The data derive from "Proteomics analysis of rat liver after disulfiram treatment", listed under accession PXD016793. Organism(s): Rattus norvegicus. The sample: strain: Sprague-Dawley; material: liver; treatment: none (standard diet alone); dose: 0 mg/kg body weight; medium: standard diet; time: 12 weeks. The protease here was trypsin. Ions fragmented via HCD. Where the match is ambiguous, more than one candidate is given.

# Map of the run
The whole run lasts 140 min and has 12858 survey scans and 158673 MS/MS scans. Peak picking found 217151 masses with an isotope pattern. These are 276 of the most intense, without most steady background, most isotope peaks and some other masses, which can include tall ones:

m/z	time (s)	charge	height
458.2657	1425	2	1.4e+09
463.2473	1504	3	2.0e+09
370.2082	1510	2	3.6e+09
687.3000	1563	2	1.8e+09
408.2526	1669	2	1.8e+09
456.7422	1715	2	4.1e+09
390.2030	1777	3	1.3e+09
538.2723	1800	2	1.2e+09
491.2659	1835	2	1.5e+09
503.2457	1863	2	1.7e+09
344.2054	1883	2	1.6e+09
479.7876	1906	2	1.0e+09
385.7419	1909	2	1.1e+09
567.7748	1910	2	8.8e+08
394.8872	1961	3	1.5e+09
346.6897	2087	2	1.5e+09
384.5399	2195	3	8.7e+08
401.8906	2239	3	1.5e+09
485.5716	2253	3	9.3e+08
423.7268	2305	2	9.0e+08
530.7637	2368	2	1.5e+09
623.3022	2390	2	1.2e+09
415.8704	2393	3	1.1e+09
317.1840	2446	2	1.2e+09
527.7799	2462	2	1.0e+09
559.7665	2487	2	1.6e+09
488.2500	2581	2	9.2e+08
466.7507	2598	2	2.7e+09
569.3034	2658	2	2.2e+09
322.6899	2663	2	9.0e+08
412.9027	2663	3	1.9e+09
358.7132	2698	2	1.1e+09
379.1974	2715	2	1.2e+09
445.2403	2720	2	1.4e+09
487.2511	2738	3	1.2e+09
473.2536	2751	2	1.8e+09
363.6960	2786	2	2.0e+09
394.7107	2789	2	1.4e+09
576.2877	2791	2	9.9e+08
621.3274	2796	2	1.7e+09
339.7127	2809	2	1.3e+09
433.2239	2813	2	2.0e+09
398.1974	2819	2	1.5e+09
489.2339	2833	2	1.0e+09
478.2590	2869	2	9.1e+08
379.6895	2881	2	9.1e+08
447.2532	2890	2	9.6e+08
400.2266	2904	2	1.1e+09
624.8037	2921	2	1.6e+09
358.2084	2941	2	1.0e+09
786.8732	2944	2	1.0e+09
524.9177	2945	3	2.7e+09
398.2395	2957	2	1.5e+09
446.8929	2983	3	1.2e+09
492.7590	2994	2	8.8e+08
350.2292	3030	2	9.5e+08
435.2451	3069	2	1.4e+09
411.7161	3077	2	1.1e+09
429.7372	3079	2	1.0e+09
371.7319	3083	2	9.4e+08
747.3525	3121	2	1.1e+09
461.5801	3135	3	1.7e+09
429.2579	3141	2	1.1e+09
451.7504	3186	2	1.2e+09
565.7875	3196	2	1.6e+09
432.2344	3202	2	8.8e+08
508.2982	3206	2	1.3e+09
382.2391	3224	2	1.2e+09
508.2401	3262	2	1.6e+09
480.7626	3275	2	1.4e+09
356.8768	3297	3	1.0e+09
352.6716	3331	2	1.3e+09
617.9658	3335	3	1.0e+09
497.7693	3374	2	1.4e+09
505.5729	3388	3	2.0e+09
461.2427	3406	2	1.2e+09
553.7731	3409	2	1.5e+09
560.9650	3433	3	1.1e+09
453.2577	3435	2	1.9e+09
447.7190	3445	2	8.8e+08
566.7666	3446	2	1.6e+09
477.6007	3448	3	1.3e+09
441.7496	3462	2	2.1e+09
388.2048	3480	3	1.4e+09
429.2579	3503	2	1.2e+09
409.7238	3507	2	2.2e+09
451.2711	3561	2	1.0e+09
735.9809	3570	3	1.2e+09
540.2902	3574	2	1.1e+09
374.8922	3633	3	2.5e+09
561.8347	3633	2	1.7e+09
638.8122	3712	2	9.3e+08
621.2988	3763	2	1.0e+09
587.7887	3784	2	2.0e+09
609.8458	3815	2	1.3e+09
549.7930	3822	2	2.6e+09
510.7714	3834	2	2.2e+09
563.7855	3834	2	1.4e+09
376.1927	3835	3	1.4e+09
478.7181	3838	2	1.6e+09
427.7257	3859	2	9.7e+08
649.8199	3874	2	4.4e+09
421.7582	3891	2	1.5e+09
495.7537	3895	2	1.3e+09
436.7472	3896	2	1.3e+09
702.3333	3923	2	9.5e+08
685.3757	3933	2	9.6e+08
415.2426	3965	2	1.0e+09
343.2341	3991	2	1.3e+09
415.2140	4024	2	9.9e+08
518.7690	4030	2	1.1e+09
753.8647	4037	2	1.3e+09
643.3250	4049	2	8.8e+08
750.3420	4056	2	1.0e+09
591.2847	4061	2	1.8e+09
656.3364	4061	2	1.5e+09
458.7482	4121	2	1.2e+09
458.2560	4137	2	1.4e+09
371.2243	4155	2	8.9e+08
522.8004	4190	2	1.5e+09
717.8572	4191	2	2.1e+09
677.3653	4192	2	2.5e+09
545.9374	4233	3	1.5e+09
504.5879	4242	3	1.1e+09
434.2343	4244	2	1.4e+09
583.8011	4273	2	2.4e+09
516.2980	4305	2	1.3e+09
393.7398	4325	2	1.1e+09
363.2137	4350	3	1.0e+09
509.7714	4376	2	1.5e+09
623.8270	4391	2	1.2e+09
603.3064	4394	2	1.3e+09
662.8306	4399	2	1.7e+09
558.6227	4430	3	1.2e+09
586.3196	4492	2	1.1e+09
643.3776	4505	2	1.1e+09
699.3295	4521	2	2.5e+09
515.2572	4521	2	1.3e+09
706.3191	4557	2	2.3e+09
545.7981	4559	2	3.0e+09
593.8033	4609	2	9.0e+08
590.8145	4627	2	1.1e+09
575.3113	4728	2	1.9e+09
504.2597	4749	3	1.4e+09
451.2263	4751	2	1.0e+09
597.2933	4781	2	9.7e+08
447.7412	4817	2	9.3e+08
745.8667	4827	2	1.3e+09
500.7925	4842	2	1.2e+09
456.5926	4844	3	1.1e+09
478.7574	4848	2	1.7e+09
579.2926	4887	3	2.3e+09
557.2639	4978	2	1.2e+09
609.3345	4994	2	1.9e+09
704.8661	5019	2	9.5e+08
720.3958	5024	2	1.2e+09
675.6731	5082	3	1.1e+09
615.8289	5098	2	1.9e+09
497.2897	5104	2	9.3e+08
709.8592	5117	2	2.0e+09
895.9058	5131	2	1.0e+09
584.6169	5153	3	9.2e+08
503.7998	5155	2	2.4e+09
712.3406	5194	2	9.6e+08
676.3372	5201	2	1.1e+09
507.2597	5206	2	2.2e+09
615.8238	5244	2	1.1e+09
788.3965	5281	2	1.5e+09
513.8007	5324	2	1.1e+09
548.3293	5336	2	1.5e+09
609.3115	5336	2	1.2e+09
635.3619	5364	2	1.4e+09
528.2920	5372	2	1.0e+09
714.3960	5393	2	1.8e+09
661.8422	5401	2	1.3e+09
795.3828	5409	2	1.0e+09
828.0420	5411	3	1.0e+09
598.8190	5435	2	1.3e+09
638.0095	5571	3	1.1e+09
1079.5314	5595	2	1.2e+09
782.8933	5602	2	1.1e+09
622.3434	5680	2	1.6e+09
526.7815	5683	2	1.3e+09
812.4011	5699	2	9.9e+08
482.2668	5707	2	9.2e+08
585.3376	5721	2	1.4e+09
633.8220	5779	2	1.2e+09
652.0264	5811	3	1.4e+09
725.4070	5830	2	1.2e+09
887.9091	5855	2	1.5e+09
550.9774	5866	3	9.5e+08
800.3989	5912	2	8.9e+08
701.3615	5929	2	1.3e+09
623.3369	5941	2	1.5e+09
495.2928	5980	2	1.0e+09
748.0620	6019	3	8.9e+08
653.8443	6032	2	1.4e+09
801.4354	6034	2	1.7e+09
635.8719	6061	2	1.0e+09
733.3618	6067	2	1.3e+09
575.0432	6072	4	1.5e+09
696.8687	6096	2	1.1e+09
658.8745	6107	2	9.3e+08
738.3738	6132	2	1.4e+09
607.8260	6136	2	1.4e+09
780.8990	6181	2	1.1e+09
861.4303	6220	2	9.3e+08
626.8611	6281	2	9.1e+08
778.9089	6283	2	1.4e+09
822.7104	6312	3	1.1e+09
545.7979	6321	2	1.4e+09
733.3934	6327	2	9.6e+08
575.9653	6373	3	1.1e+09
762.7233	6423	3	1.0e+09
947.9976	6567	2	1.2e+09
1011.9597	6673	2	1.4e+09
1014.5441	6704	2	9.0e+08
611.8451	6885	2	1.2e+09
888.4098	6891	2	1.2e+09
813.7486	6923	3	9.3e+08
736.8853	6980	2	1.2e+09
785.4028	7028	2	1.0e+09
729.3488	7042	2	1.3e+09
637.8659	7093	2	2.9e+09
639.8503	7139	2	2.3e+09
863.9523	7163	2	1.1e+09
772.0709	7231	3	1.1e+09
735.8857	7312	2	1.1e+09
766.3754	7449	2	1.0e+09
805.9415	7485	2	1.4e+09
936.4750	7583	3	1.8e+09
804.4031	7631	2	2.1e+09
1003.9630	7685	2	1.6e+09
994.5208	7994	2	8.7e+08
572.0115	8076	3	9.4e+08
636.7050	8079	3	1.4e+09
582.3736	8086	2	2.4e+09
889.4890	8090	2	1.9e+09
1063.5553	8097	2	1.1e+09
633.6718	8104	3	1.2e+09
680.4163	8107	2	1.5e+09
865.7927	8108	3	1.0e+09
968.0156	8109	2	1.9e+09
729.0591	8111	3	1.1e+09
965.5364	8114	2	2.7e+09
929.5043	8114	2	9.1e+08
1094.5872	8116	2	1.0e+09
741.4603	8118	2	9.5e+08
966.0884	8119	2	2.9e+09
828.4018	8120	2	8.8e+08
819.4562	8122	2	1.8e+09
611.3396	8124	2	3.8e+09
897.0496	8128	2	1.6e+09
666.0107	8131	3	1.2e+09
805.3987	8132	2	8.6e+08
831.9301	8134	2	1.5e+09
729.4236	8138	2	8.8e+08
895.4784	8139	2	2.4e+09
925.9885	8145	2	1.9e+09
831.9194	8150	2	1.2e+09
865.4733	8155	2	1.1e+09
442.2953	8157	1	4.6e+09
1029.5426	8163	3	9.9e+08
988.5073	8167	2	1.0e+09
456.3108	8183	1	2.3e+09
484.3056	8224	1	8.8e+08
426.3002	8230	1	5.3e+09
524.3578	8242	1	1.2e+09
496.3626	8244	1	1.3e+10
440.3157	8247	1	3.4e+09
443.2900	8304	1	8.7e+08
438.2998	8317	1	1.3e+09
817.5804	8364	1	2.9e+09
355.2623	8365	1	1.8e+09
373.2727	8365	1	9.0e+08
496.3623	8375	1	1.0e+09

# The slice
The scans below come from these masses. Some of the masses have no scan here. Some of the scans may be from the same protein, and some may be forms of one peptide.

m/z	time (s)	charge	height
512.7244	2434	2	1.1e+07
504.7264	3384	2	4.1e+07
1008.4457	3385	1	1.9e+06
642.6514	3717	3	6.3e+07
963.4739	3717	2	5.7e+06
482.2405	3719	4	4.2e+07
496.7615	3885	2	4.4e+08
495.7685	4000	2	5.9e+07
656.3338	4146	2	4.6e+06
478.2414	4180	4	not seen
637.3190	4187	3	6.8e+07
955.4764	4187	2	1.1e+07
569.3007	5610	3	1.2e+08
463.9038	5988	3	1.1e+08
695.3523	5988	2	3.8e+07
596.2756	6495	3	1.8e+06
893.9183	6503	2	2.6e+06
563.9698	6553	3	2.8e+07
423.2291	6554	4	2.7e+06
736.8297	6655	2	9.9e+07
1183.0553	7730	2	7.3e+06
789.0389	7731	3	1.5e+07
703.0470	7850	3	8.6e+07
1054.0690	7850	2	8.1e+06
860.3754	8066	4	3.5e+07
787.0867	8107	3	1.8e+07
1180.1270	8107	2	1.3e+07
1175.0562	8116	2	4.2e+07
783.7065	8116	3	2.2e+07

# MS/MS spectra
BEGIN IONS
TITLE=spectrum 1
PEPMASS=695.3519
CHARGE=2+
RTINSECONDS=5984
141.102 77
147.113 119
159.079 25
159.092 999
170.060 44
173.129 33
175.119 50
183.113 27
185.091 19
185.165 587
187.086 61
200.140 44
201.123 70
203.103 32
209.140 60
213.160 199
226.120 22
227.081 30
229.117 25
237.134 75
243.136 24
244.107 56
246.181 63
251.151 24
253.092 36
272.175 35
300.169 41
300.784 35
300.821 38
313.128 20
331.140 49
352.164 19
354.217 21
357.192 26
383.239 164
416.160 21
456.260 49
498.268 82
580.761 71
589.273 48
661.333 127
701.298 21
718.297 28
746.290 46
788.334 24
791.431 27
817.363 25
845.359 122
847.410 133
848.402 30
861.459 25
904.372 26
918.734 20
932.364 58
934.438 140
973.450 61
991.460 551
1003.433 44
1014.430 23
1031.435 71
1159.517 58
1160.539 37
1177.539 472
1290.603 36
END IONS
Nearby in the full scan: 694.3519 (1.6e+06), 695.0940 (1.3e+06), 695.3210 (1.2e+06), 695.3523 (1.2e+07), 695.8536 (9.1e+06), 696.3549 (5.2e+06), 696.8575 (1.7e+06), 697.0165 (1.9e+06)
Best match: VLWGSWYDHVK 99%
Explained peaks:
  147.113 y1
  159.092 W immonium
  185.165 a2
  209.140 internal-HV-CO
  213.160 b2
  237.134 internal-HV
  244.107 internal-WG
  246.181 y2
  253.092 internal-DH
  272.175 internal-LW-CO
  300.169 internal-LW
  313.128 internal-WGS-H2O
  331.140 internal-WGS
  352.164 internal-DHV
  357.192 internal-LWG
  383.239 y3
  416.160 internal-YDH
  456.260 b4
  498.268 y4
  580.761 y9-NH3(2+)
  589.273 y9(2+)
  661.333 y5
  847.410 y6
  934.438 y7
  973.450 y8-H2O
  991.460 y8
  1159.517 y9-H2O
  1177.539 y9

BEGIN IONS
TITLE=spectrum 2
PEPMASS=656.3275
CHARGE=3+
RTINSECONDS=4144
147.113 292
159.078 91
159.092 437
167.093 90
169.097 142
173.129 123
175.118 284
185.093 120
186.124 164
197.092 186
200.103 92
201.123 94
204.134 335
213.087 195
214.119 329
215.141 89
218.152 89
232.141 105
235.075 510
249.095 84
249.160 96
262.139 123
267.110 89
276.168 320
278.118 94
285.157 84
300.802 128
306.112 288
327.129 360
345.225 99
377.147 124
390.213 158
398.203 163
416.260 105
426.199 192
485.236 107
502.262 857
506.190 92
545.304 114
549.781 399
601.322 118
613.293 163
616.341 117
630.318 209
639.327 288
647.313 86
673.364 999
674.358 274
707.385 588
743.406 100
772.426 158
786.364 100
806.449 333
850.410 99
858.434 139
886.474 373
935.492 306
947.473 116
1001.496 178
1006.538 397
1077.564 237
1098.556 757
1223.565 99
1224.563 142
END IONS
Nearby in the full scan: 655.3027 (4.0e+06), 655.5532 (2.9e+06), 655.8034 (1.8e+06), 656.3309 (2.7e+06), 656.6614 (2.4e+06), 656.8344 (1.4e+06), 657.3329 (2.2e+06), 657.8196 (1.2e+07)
Best match: MKDLH[+57.0215]LGEQDLQPETR 15%; alternatively MK[+57.0215]DLHLGEQDLQPETR 15%
The site of the modification is ambiguous.
Explained peaks (best match):
  175.118 y1
  276.168 y2
  485.236 y4-NH3
  502.262 y4
  613.293 y5-NH3
  630.318 y5
  743.406 y6
  858.434 y7
  1224.563 b10

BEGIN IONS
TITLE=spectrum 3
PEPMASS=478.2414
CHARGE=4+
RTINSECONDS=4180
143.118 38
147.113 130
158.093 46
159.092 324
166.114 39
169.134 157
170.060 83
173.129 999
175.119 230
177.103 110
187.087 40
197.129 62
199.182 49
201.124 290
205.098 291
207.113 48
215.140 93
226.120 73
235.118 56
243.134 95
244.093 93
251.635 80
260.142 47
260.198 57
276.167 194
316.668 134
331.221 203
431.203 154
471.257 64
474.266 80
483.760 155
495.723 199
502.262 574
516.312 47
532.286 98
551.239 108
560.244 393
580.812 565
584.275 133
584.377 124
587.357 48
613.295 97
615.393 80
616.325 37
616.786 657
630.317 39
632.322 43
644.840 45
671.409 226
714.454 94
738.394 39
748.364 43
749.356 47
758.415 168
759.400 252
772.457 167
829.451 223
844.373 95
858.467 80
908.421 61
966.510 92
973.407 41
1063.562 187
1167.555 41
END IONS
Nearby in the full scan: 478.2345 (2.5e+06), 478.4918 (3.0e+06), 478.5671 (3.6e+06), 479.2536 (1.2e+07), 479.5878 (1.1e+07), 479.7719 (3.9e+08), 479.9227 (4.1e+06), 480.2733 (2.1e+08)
Best match: MKDLHLGEQDLQPETR 90%
Explained peaks:
  158.093 y1-NH3
  175.119 y1
  251.635 y4(2+)
  260.142 b2
  276.167 y2
  502.262 y4
  584.275 b10(2+)
  613.295 y5-NH3
  630.317 y5
  738.394 b6
  1167.555 b10

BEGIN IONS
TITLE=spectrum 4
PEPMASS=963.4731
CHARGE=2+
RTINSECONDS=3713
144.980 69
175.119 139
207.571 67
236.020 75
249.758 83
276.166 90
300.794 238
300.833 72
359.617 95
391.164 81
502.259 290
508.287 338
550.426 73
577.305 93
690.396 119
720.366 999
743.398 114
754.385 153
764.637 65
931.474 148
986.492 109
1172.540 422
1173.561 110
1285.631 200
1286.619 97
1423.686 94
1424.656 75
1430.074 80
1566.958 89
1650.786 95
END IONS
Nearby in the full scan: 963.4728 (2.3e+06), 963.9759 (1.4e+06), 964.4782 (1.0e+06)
Against scan 3, this peptide measures about 16.00 Da heavier. Recurring here: that scan's y1, y2 and y4. Moved by the same mass: that scan's b6 to 754.385.
Best match: M[+15.9949]KDLHLGEQDLQPETR 99%
Explained peaks:
  175.119 y1
  276.166 y2
  391.164 b3
  502.259 y4
  577.305 b5-CH4SO
  743.398 y6
  754.385 b6
  931.474 precursor-CH4SO(2+)
  986.492 y8
  1172.540 y10
  1285.631 y11
  1424.656 b12
  1650.786 b14

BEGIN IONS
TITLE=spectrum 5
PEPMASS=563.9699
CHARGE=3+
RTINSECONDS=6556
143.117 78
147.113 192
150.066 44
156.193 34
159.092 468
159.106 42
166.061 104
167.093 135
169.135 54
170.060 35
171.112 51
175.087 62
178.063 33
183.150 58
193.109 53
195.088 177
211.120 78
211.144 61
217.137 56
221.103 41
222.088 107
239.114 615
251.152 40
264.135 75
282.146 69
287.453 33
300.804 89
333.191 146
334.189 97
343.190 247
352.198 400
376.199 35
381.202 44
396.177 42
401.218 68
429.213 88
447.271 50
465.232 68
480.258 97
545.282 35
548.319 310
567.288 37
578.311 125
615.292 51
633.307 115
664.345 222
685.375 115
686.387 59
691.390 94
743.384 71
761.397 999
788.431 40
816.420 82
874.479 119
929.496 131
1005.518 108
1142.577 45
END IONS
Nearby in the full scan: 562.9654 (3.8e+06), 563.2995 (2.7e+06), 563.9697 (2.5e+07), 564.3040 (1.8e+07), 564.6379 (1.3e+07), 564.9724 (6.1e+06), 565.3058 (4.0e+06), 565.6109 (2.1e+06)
Best match: THLPVHMLPPSFWK 99%
Explained peaks:
  147.113 y1
  159.092 W immonium
  183.150 internal-LP-CO
  211.120 a2
  211.144 internal-LP
  221.103 b2-H2O
  239.114 b2
  251.152 internal-HL
  264.135 internal-PPS-H2O
  282.146 internal-PPS
  333.191 y2
  334.189 b3-H2O
  343.190 b6(2+)
  352.198 b3
  381.202 y6(2+)
  429.213 internal-PPSF
  447.271 internal-HLPV
  480.258 y3
  548.319 b5
  567.288 y4
  578.311 internal-PVHML
  615.292 internal-PPSFW
  664.345 y5
  685.375 b6
  743.384 y6-H2O
  761.397 y6
  816.420 b7
  874.479 y7
  929.496 b8
  1005.518 y8
  1142.577 y9

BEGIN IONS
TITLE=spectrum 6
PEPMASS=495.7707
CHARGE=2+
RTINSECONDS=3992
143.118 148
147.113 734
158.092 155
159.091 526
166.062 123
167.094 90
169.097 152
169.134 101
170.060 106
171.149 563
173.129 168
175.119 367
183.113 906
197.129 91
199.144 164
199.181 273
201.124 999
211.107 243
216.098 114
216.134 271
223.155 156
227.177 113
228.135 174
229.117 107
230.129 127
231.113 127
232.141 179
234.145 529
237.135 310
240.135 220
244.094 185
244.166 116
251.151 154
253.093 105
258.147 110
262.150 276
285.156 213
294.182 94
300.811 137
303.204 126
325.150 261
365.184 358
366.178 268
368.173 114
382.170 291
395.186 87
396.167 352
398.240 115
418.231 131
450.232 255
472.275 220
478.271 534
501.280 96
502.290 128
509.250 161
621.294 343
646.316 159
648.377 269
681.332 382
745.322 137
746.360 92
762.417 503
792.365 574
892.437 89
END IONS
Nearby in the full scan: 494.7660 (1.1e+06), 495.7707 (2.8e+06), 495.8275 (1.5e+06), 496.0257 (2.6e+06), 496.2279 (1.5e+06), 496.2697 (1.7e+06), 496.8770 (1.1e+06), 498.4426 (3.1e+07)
Best match: EVNGILMSK 99%
Explained peaks:
  147.113 y1
  201.124 a2
  211.107 b2-H2O
  216.134 y2-H2O
  229.117 b2
  234.145 y2
  285.156 internal-NGI
  325.150 b3-H2O
  365.184 y3
  382.170 b4-H2O
  398.240 internal-NGIL
  478.271 y4
  648.377 y6
  762.417 y7

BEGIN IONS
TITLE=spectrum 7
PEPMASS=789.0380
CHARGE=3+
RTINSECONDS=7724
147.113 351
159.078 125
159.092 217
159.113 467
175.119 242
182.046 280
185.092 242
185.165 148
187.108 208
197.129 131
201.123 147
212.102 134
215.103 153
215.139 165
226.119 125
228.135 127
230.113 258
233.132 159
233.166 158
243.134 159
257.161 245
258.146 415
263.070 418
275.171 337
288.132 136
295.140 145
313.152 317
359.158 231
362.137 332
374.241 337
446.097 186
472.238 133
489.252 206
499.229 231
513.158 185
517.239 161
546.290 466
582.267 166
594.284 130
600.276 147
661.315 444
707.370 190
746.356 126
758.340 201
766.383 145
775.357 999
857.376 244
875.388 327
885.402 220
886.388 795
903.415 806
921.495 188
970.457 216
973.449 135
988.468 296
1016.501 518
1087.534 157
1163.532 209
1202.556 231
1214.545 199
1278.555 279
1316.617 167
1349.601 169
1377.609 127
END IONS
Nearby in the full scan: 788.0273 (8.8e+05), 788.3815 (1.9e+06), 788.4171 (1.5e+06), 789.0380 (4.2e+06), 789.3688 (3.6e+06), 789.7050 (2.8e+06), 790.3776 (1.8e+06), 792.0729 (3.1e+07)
Best match: AGTTWTQEIVDM[+15.9949]IQNDGDVQK 99%
Explained peaks:
  147.113 y1
  159.078 internal-GT
  159.092 W immonium
  187.108 internal-VD-CO
  212.102 b3-H2O
  215.103 internal-VD
  215.139 internal-EI-CO
  228.135 internal-VQ
  230.113 b3
  243.134 internal-EI
  257.161 y2-H2O
  258.146 y2-NH3
  263.070 internal-DM[+15.9949]
  275.171 y2
  288.132 internal-TW
  313.152 b4-H2O
  359.158 internal-TQE
  362.137 internal-VDM[+15.9949]
  374.241 y3
  472.238 y4-NH3
  499.229 b5-H2O
  517.239 b5
  546.290 y5
  582.267 y10(2+)
  600.276 b6-H2O
  661.315 y6
  746.356 b7
  758.340 y7-NH3
  775.357 y7
  857.376 b8-H2O
  875.388 b8
  885.402 y8-H2O
  886.388 y8-NH3
  903.415 y8
  970.457 b9-H2O
  988.468 b9
  1016.501 y9
  1087.534 b10
  1163.532 y10
  1202.556 b11
  1278.555 y11
  1349.601 b12

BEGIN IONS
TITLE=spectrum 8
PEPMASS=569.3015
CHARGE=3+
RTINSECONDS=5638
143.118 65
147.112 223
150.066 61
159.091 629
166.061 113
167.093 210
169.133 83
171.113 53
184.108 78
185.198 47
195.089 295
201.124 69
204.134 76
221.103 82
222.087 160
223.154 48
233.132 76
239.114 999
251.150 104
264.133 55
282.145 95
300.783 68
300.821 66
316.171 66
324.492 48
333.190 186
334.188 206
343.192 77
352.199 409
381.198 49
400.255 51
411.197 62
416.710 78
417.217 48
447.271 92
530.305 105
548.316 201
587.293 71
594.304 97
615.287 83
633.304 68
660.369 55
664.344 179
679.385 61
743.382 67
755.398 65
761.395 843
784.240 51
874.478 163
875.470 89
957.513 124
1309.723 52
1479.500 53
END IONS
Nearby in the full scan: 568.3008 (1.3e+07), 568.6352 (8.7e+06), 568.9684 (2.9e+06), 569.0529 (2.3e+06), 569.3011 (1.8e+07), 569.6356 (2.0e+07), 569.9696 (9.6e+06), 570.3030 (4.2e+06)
Compared with scan 5, the neutral mass is about 15.99 Da heavier. Recurring here: that scan's b5, b6(2+), y1, y2, y5, y6, y6(2+) and y7.
Best match: THLPVHM[+15.9949]LPPSFWK 99%
Explained peaks:
  147.112 y1
  159.091 W immonium
  221.103 b2-H2O
  223.154 internal-HL-CO
  239.114 b2
  251.150 internal-HL
  264.133 internal-PPS-H2O
  282.145 internal-PPS
  333.190 y2
  334.188 b3-H2O
  343.192 b6(2+)
  352.199 b3
  381.198 y6(2+)
  416.710 b7(2+)
  447.271 internal-HLPV
  530.305 b5-H2O
  548.316 b5
  594.304 internal-PVHM[+15.9949]L
  615.287 internal-PPSFW
  664.344 y5
  743.382 y6-H2O
  761.395 y6
  874.478 y7
  957.513 y8-CH4SO

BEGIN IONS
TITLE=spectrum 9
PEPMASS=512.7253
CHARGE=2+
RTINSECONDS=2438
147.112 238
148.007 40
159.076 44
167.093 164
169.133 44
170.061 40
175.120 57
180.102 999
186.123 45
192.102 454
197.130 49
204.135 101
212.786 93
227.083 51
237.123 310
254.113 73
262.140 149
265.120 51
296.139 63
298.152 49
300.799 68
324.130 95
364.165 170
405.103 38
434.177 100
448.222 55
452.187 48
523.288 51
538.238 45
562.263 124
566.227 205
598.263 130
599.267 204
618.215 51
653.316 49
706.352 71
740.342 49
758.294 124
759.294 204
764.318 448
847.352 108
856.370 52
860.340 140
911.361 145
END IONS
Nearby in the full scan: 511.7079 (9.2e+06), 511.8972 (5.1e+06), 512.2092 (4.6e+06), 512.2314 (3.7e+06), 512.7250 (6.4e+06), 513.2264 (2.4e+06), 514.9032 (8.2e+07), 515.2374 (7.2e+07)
Best match: LM[+15.9949]SDNWDK 99%
Explained peaks:
  147.112 y1
  197.130 b2-CH4SO
  262.140 y2
  448.222 y3
  562.263 y4
  764.318 y6
  860.340 b7-H2O
  911.361 y7

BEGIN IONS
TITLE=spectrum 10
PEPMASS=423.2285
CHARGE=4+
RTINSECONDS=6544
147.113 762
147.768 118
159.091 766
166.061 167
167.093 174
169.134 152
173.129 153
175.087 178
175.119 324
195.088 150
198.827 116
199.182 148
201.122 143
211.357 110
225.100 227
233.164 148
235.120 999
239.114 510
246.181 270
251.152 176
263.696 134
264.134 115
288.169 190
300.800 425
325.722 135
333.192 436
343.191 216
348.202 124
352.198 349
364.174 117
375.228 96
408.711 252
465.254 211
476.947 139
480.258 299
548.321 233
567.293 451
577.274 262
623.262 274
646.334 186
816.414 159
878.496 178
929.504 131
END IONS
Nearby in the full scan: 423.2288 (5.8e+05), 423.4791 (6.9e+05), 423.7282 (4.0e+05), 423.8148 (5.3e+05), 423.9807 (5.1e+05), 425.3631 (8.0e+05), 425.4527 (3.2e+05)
Same neutral mass as scan 5, in a different charge state and at about the same time. Recurring here: that scan's b5, b6(2+), b7, b8, y1, y2, y3 and y4.
Best match: THLPVHMLPPSFWK 99%
Explained peaks:
  147.113 y1
  159.091 W immonium
  239.114 b2
  251.152 internal-HL
  333.192 y2
  343.191 b6(2+)
  348.202 internal-HLP
  352.198 b3
  408.711 b7(2+)
  465.254 b8(2+)
  480.258 y3
  548.321 b5
  567.293 y4
  646.334 y5-H2O
  816.414 b7
  929.504 b8

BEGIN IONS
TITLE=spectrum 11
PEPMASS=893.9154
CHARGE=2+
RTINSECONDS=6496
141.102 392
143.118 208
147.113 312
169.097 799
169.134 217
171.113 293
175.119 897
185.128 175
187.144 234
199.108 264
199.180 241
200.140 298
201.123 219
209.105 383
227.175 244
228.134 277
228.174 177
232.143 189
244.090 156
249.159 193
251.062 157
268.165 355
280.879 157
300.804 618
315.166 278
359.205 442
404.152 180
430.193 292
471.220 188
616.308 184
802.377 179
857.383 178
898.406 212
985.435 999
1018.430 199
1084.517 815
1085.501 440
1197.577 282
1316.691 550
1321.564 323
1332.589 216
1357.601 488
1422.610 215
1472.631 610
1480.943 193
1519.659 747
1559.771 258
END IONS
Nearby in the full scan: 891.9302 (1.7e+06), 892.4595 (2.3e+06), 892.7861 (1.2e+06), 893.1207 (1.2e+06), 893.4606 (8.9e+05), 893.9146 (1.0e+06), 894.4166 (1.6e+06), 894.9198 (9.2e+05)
Best match: N[+0.9840]AKDC[+57.0215]LVSYYYFSR 90%
Explained peaks:
  175.119 y1
  315.166 b3
  430.193 b4
  802.377 b7
  898.406 y6
  985.435 y7
  1084.517 y8
  1197.577 y9
  1357.601 y10
  1472.631 y11

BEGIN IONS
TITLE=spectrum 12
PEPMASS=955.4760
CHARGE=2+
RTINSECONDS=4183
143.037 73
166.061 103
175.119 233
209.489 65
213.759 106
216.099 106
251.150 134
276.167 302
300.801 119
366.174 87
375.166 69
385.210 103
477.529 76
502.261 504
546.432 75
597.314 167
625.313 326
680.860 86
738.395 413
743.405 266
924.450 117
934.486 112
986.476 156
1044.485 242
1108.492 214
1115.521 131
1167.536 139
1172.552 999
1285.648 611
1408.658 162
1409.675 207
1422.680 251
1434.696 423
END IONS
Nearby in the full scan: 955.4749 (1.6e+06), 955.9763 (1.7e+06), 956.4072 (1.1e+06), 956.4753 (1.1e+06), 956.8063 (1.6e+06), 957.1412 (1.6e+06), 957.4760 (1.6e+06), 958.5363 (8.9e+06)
Same neutral mass as scan 3, in a different charge state and at about the same time. Shared peaks include that scan's b6, b10, y1, y2 and y4.
Best match: MKDLHLGEQDLQPETR 99%
Explained peaks:
  175.119 y1
  251.150 internal-LH
  276.167 y2
  366.174 internal-DLH
  375.166 b3
  502.261 y4
  597.314 a5
  625.313 b5
  738.395 b6
  743.405 y6
  924.450 b8
  986.476 y8
  1115.521 y9
  1167.536 b10
  1172.552 y10
  1285.648 y11
  1422.680 y12

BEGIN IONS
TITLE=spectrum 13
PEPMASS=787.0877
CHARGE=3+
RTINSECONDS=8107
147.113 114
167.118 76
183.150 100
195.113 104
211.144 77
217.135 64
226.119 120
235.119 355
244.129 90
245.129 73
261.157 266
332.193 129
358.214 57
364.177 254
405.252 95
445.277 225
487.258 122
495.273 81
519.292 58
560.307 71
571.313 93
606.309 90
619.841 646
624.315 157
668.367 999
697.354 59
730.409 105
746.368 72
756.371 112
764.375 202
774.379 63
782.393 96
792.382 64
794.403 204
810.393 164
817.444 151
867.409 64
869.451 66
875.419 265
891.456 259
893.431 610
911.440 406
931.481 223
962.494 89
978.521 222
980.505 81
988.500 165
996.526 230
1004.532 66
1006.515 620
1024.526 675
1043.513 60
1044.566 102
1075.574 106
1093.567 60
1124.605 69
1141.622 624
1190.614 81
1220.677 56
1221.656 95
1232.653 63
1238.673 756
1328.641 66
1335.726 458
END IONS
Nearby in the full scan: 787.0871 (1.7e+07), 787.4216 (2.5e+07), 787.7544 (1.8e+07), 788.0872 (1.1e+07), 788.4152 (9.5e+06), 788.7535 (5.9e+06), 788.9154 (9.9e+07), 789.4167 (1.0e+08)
Best match: HPFIEWTLPPPLNSGLDLANK 99%
Explained peaks:
  147.113 y1
  167.118 internal-PP-CO
  183.150 internal-LP-CO
  195.113 internal-PP
  211.144 internal-LP
  217.135 internal-PF-CO
  235.119 b2
  244.129 y2-NH3
  245.129 internal-PF
  261.157 y2
  332.193 y3
  358.214 internal-PFI
  364.177 b3-H2O
  405.252 internal-LPPP
  445.277 y4
  487.258 internal-PFIE
  495.273 b4
  519.292 internal-PPPLN
  560.307 y5
  571.313 y11(2+)
  606.309 b5-H2O
  619.841 y12(2+)
  624.315 b5
  668.367 y13(2+)
  730.409 y7
  774.379 internal-PFIEWT
  782.393 a6
  792.382 b6-H2O
  810.393 b6
  817.444 y8
  893.431 b7-H2O
  911.440 b7
  931.481 y9
  996.526 a8
  1006.515 b8-H2O
  1024.526 b8
  1044.566 y10
  1124.605 y11-NH3
  1141.622 y11
  1221.656 y12-NH3
  1238.673 y12
  1335.726 y13

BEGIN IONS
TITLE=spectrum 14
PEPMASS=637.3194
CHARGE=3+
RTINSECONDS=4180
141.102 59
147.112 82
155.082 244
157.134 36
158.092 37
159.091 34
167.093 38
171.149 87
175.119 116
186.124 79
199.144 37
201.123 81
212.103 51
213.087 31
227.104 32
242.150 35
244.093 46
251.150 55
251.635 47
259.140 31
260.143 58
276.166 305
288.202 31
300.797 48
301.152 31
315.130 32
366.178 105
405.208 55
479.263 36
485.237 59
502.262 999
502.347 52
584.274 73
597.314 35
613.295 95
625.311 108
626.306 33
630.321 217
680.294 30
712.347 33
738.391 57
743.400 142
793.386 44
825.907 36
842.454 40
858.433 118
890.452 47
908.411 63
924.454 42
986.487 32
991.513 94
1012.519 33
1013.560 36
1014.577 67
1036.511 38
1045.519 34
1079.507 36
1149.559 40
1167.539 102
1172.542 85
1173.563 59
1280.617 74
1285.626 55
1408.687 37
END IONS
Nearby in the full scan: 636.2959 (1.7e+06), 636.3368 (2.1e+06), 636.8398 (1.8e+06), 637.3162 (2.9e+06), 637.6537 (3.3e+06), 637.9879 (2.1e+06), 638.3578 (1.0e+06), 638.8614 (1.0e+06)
The same neutral mass as scan 3, at another charge and at about the same time. Recurring here: scan 3's b6, b10, b10(2+), y1, y2, y4, y4(2+) and y5.
Best match: MKDLHLGEQDLQPETR 99%
Explained peaks:
  158.092 y1-NH3
  175.119 y1
  227.104 internal-PE
  242.150 internal-LQ
  244.093 internal-QD
  251.150 internal-LH
  251.635 y4(2+)
  259.140 y2-NH3
  260.143 b2
  276.166 y2
  315.130 internal-GEQ
  366.178 internal-DLH
  405.208 y3
  479.263 internal-DLHL
  485.237 y4-NH3
  502.262 y4
  584.274 b10(2+)
  597.314 a5
  613.295 y5-NH3
  625.311 b5
  630.321 y5
  738.391 b6
  743.400 y6
  825.907 y14(2+)
  858.433 y7
  924.454 b8
  986.487 y8
  1167.539 b10
  1172.542 y10
  1280.617 b11
  1285.626 y11
  1408.687 b12

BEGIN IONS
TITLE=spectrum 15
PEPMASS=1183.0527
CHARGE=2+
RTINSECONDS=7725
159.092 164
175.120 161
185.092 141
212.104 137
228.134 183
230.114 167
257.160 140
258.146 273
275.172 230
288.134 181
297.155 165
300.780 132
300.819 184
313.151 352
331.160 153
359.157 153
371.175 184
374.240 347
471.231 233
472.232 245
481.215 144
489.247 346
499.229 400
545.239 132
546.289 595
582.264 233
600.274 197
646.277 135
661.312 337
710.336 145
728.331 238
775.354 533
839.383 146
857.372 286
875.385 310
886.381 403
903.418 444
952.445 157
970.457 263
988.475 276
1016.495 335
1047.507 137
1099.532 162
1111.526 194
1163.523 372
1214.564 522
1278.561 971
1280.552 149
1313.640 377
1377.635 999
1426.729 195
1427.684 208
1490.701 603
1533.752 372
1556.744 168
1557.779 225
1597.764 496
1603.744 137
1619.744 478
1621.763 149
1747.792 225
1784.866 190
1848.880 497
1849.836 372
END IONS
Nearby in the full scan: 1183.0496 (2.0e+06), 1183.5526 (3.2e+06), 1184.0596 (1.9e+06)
The same neutral mass as scan 7, at another charge and at about the same time. Shared peaks include that scan's y5, y6, y7, y8, y9, y10, y10(2+) and y11.
Best match: AGTTWTQEIVDM[+15.9949]IQNDGDVQK 99%
Explained peaks:
  159.092 W immonium
  212.104 b3-H2O
  228.134 internal-VQ
  230.114 b3
  257.160 y2-H2O
  258.146 y2-NH3
  275.172 y2
  288.134 internal-TW
  313.151 b4-H2O
  331.160 b4
  359.157 internal-TQE
  374.240 y3
  472.232 y4-NH3
  499.229 b5-H2O
  546.289 y5
  582.264 y10(2+)
  600.274 b6-H2O
  661.312 y6
  728.331 b7-H2O
  775.354 y7
  857.372 b8-H2O
  875.385 b8
  886.381 y8-NH3
  903.418 y8
  970.457 b9-H2O
  988.475 b9
  1016.495 y9
  1099.532 y10-CH4SO
  1163.523 y10
  1214.564 y11-CH4SO
  1278.561 y11
  1377.635 y12
  1490.701 y13
  1619.744 y14
  1747.792 y15
  1784.866 y16-CH4SO
  1848.880 y16

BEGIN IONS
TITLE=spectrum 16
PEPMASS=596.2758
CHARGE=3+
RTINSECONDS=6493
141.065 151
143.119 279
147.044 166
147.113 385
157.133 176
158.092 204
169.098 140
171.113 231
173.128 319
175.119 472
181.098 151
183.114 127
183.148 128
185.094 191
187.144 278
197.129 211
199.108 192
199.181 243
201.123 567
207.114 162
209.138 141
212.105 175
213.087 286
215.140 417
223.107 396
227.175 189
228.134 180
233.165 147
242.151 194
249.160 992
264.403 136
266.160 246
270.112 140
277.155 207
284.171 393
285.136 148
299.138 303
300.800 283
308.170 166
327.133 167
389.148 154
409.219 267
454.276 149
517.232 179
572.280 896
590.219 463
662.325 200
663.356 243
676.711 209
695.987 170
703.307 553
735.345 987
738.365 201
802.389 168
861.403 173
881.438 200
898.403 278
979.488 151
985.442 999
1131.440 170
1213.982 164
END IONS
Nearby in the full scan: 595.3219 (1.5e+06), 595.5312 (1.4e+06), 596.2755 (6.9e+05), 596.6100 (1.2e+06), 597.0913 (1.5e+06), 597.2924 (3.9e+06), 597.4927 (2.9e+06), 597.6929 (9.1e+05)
The same neutral mass as scan 11, in a different charge state and at about the same time. The peaks in common include that scan's b7, y1, y6 and y7.
Best match: N[+0.9840]AKDC[+57.0215]LVSYYYFSR 95%
Explained peaks:
  158.092 y1-NH3
  175.119 y1
  389.148 internal-DC[+57.0215]L
  409.219 y3
  572.280 y4
  590.219 b5
  703.307 b6
  735.345 y5
  802.389 b7
  898.403 y6
  985.442 y7

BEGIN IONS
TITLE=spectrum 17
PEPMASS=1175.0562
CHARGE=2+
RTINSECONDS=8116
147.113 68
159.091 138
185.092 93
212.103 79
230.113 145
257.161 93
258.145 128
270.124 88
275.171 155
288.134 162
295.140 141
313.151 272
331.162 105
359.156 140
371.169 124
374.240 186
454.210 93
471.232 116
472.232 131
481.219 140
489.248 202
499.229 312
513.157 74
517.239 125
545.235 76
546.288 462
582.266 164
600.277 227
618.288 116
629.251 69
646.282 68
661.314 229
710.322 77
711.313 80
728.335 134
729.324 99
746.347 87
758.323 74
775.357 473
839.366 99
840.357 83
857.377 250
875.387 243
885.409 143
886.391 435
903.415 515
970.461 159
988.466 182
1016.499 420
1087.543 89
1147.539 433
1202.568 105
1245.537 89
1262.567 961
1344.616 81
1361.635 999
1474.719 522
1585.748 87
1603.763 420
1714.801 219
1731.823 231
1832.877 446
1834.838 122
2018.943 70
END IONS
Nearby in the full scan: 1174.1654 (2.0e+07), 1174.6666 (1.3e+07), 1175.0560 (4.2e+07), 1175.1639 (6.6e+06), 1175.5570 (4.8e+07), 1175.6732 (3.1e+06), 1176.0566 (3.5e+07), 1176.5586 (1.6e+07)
Relative to scan 15, the neutral mass is about 15.99 Da lighter. The peaks in common include that scan's b9, y2, y3, y5, y6, y7, y8 and y9. Moved by the same mass: scan 15's y10 to 1147.539, y11 to 1262.567, y12 to 1361.635, y13 to 1474.719, y14 to 1603.763.
Best match: AGTTWTQEIVDMIQNDGDVQK 99%
Explained peaks:
  147.113 y1
  159.091 W immonium
  212.103 b3-H2O
  230.113 b3
  257.161 y2-H2O
  258.145 y2-NH3
  270.124 internal-TW-H2O
  275.171 y2
  288.134 internal-TW
  313.151 b4-H2O
  331.162 b4
  359.156 internal-TQE
  374.240 y3
  489.248 a5
  499.229 b5-H2O
  517.239 b5
  545.235 internal-WTQE
  546.288 y5
  600.277 b6-H2O
  618.288 b6
  661.314 y6
  728.335 b7-H2O
  729.324 b7-NH3
  746.347 b7
  775.357 y7
  857.377 b8-H2O
  875.387 b8
  885.409 y8-H2O
  886.391 y8-NH3
  903.415 y8
  970.461 b9-H2O
  988.466 b9
  1016.499 y9
  1087.543 b10
  1147.539 y10
  1202.568 b11
  1245.537 y11-NH3
  1262.567 y11
  1344.616 y12-NH3
  1361.635 y12
  1474.719 y13
  1585.748 y14-H2O
  1603.763 y14
  1714.801 y15-NH3
  1731.823 y15
  1832.877 y16
  2018.943 y17

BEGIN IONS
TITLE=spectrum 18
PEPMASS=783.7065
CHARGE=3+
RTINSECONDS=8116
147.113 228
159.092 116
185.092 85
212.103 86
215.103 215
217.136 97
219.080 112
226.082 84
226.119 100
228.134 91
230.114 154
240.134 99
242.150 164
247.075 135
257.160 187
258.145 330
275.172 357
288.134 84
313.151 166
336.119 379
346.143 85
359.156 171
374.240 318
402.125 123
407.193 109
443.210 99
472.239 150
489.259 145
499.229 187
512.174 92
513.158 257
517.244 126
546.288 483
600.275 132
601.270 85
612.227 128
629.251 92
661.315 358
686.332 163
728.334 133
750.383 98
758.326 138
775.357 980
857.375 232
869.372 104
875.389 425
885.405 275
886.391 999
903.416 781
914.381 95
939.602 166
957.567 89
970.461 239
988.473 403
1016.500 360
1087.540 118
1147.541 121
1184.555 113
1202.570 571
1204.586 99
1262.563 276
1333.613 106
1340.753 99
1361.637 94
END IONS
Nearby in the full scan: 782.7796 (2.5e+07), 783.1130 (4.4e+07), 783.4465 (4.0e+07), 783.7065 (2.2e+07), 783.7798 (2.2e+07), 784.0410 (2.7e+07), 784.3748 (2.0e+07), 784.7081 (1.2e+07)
Same neutral mass as scan 17, at another charge and at about the same time. The peaks in common include scan 17's y5, y6, y7, y8, y9, y10, y11 and y12.
Best match: AGTTWTQEIVDMIQNDGDVQK 99%
Explained peaks:
  147.113 y1
  159.092 W immonium
  212.103 b3-H2O
  215.103 internal-VD
  219.080 internal-DM-CO
  228.134 internal-VQ
  230.114 b3
  242.150 internal-IQ
  247.075 internal-DM
  257.160 y2-H2O
  258.145 y2-NH3
  275.172 y2
  288.134 internal-TW
  313.151 b4-H2O
  346.143 internal-VDM
  359.156 internal-TQE
  374.240 y3
  402.125 internal-NDGD
  443.210 y8-H2O(2+)
  472.239 y4-NH3
  499.229 b5-H2O
  517.244 b5
  546.288 y5
  600.275 b6-H2O
  661.315 y6
  728.334 b7-H2O
  758.326 y7-NH3
  775.357 y7
  857.375 b8-H2O
  875.389 b8
  885.405 y8-H2O
  886.391 y8-NH3
  903.416 y8
  970.461 b9-H2O
  988.473 b9
  1016.500 y9
  1087.540 b10
  1147.541 y10
  1184.555 b11-H2O
  1202.570 b11
  1262.563 y11
  1333.613 b12
  1361.637 y12

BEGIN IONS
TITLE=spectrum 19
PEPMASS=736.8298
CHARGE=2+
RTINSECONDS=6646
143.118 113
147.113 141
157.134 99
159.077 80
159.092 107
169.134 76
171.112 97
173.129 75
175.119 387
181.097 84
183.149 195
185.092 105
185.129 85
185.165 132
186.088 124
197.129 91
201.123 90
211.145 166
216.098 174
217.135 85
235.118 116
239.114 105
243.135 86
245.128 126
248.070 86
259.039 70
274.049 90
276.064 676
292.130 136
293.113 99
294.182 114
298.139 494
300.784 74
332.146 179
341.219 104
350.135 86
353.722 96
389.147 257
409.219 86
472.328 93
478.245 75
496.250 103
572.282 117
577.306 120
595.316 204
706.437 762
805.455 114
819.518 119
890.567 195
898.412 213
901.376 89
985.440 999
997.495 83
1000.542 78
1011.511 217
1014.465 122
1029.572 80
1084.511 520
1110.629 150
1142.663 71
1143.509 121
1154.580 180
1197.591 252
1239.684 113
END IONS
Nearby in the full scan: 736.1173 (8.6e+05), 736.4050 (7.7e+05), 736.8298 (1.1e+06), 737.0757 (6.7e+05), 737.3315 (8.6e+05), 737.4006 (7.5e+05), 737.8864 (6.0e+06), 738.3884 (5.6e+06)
Relative to scan 16, this peptide measures about 314.16 Da lighter. The peaks in common include scan 16's y1, y3, y4, y6 and y7. Shifted by that mass: that scan's b5 to 276.064 (b2 here), b6 to 389.147 (b3 here).
Best match: DC[+57.0215]LVSYYYFSR 99%
Explained peaks:
  175.119 y1
  248.070 a2
  276.064 b2
  389.147 b3
  409.219 y3
  572.282 y4
  898.412 y6
  901.376 b7
  985.440 y7
  1084.511 y8
  1197.591 y9

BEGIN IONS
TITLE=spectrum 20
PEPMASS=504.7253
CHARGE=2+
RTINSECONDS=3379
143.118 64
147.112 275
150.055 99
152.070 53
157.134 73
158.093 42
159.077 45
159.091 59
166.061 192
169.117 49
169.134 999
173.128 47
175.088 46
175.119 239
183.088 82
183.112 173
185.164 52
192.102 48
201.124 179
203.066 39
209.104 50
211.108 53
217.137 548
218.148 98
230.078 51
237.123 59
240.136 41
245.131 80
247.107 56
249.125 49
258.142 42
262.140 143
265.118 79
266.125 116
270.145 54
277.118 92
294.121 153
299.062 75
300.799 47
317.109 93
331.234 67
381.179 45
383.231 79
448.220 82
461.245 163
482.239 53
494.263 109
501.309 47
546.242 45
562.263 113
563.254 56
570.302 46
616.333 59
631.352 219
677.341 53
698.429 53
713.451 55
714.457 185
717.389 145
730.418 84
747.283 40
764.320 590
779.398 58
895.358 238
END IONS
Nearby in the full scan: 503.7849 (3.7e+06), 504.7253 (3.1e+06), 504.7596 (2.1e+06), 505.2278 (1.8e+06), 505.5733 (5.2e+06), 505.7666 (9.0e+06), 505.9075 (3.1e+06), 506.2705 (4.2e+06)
Compared with scan 9, the neutral mass is about 16.00 Da lighter. Recurring here: that scan's y1, y2, y3, y4 and y6. Shifted by that mass: scan 9's y7 to 895.358.
Best match: LMSDNWDK 99%
Explained peaks:
  147.112 y1
  159.091 W immonium
  217.137 a2
  245.131 b2
  262.140 y2
  317.109 internal-SDN
  448.220 y3
  562.263 y4
  747.283 y6-NH3
  764.320 y6
  895.358 y7

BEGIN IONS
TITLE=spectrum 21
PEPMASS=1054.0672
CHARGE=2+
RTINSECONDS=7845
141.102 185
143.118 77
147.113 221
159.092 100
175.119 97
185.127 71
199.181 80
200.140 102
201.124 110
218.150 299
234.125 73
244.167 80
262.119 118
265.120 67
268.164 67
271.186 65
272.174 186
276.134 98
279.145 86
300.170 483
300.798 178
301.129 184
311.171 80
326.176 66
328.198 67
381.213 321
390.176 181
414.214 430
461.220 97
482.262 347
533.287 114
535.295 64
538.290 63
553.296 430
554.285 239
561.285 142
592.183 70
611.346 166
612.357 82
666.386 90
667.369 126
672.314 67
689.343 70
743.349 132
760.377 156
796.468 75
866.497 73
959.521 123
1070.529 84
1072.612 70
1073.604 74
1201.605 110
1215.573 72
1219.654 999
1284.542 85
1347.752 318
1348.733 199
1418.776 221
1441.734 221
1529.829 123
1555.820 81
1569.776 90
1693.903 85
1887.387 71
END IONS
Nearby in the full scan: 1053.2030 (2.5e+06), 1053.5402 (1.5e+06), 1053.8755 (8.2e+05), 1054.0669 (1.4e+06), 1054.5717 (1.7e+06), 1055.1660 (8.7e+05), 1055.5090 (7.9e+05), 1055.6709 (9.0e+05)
Best match: IWNFQAKPDDLLIATYAK 99%
Explained peaks:
  147.113 y1
  159.092 W immonium
  185.127 internal-IA
  200.140 y2-H2O
  201.124 y2-NH3
  218.150 y2
  234.125 internal-NF-CO
  262.119 internal-NF
  265.120 internal-TY
  272.174 a2
  276.134 internal-FQ
  300.170 b2
  301.129 internal-WN
  328.198 internal-QAK
  381.213 y3
  390.176 internal-NFQ
  414.214 b3
  482.262 y4
  533.287 a4
  535.295 y5-H2O
  553.296 y5
  554.285 internal-PDDLL
  561.285 b4
  666.386 y6
  667.369 internal-PDDLLI
  672.314 b5-NH3
  689.343 b5
  743.349 b6-NH3
  760.377 b6
  1215.573 b10
  1219.654 y11
  1347.752 y12
  1418.776 y13
  1441.734 b12
  1529.829 y14-NH3
  1693.903 y15

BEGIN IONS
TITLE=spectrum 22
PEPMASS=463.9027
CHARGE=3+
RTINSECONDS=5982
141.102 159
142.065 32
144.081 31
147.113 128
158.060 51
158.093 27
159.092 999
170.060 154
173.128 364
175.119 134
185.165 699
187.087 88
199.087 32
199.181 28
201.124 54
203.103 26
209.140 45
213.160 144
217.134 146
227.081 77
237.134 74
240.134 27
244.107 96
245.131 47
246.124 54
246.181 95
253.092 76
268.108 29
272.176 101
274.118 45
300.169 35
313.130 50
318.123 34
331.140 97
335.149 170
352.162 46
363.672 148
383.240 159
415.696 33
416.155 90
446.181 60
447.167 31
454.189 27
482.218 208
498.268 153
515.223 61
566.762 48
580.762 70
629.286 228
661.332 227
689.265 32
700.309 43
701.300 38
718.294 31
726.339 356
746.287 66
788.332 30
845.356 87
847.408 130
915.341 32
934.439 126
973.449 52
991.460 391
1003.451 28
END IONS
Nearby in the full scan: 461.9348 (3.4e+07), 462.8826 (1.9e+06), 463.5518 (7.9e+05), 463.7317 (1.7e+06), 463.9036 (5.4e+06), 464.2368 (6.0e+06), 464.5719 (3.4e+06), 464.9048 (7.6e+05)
The same neutral mass as scan 1, in a different charge state and at about the same time. The peaks in common include that scan's y1, y2, y3, y4, y5, y6, y7 and y8.
Best match: VLWGSWYDHVK 99%
Explained peaks:
  147.113 y1
  159.092 W immonium
  185.165 a2
  209.140 internal-HV-CO
  213.160 b2
  237.134 internal-HV
  244.107 internal-WG
  246.124 internal-SW-CO
  246.181 y2
  253.092 internal-DH
  272.176 internal-LW-CO
  274.118 internal-SW
  300.169 internal-LW
  313.130 internal-WGS-H2O
  331.140 internal-WGS
  352.162 internal-DHV
  383.240 y3
  415.696 y6-NH3(2+)
  416.155 internal-YDH
  498.268 y4
  515.223 internal-YDHV
  580.762 y9-NH3(2+)
  661.332 y5
  847.408 y6
  934.439 y7
  973.449 y8-H2O
  991.460 y8

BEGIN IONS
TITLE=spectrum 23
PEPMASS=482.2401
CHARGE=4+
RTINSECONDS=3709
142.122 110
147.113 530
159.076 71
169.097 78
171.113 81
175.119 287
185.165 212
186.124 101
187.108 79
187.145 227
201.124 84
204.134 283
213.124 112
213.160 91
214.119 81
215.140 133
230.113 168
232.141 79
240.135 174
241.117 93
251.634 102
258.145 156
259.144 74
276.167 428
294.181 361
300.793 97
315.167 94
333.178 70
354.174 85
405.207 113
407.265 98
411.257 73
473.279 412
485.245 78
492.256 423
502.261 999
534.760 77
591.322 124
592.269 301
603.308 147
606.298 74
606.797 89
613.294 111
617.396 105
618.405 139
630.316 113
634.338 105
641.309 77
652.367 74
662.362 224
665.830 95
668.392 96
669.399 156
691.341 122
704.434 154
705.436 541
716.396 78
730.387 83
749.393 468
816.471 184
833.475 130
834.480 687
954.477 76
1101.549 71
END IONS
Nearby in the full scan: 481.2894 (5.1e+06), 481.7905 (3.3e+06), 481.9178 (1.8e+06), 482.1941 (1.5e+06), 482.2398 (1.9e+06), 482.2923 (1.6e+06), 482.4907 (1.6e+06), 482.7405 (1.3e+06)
Same neutral mass as scan 4, at another charge and at about the same time. Recurring here: scan 4's y1, y2 and y4.
Best match: M[+15.9949]KDLHLGEQDLQPETR 99%
Explained peaks:
  175.119 y1
  251.634 y4(2+)
  259.144 y2-NH3
  276.167 y2
  405.207 y3
  485.245 y4-NH3
  502.261 y4
  534.760 b9(2+)
  592.269 b10(2+)
  613.294 y5-NH3
  630.316 y5
  641.309 b5
Probable second peptide in the scan: KESPLLFK, 2+, precursor 481.29. Ions: y1 147.113, b2 258.145, y2 294.181, y3 407.265, b6 668.392, y6 704.434, y7 833.475

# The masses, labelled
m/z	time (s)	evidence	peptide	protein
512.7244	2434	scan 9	LM[+15.9949]SDNWDK	Sult1c1
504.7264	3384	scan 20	LMSDNWDK	Sult1c1
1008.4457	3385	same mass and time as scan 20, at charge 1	LMSDNWDK	Sult1c1
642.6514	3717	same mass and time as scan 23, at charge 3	M[+15.9949]KDLHLGEQDLQPETR	Sult1c1
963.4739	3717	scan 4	M[+15.9949]KDLHLGEQDLQPETR	Sult1c1
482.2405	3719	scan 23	M[+15.9949]KDLHLGEQDLQPETR	Sult1c1
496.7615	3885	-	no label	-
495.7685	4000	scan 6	EVNGILMSK	Sult1c1
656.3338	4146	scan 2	MKDLH[+57.0215]LGEQDLQPETR (only a guess)	Sult1c1, if the peptide is right
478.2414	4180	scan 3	MKDLHLGEQDLQPETR	Sult1c1
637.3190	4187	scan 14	MKDLHLGEQDLQPETR	Sult1c1
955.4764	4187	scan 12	MKDLHLGEQDLQPETR	Sult1c1
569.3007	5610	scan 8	THLPVHM[+15.9949]LPPSFWK	Sult1c1
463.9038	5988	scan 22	VLWGSWYDHVK	Sult1c1
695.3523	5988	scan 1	VLWGSWYDHVK	Sult1c1
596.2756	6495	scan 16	N[+0.9840]AKDC[+57.0215]LVSYYYFSR	Sult1c1
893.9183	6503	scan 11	N[+0.9840]AKDC[+57.0215]LVSYYYFSR	Sult1c1
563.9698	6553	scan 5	THLPVHMLPPSFWK	Sult1c1
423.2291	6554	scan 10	THLPVHMLPPSFWK	Sult1c1
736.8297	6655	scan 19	DC[+57.0215]LVSYYYFSR	Sult1c1
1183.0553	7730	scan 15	AGTTWTQEIVDM[+15.9949]IQNDGDVQK	Sult1c1
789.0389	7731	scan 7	AGTTWTQEIVDM[+15.9949]IQNDGDVQK	Sult1c1
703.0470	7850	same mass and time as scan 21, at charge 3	IWNFQAKPDDLLIATYAK	Sult1c1
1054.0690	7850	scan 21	IWNFQAKPDDLLIATYAK	Sult1c1
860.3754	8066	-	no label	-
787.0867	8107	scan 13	HPFIEWTLPPPLNSGLDLANK	a variant or close relative of Sult1c1
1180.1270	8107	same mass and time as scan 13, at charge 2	HPFIEWTLPPPLNSGLDLANK	a variant or close relative of Sult1c1
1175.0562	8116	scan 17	AGTTWTQEIVDMIQNDGDVQK	Sult1c1
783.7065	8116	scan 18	AGTTWTQEIVDMIQNDGDVQK	Sult1c1

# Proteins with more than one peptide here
- Scans 1, 3, 4, 5, 6, 7, 8, 9, 10, 11, 12, 13, 14, 15, 16, 17, 18, 19, 20, 21, 22 and 23: 10 peptides of Sulfotransferase 1C1 (Sult1c1, P50237) or of its close relatives. Scan 2 may belong here too.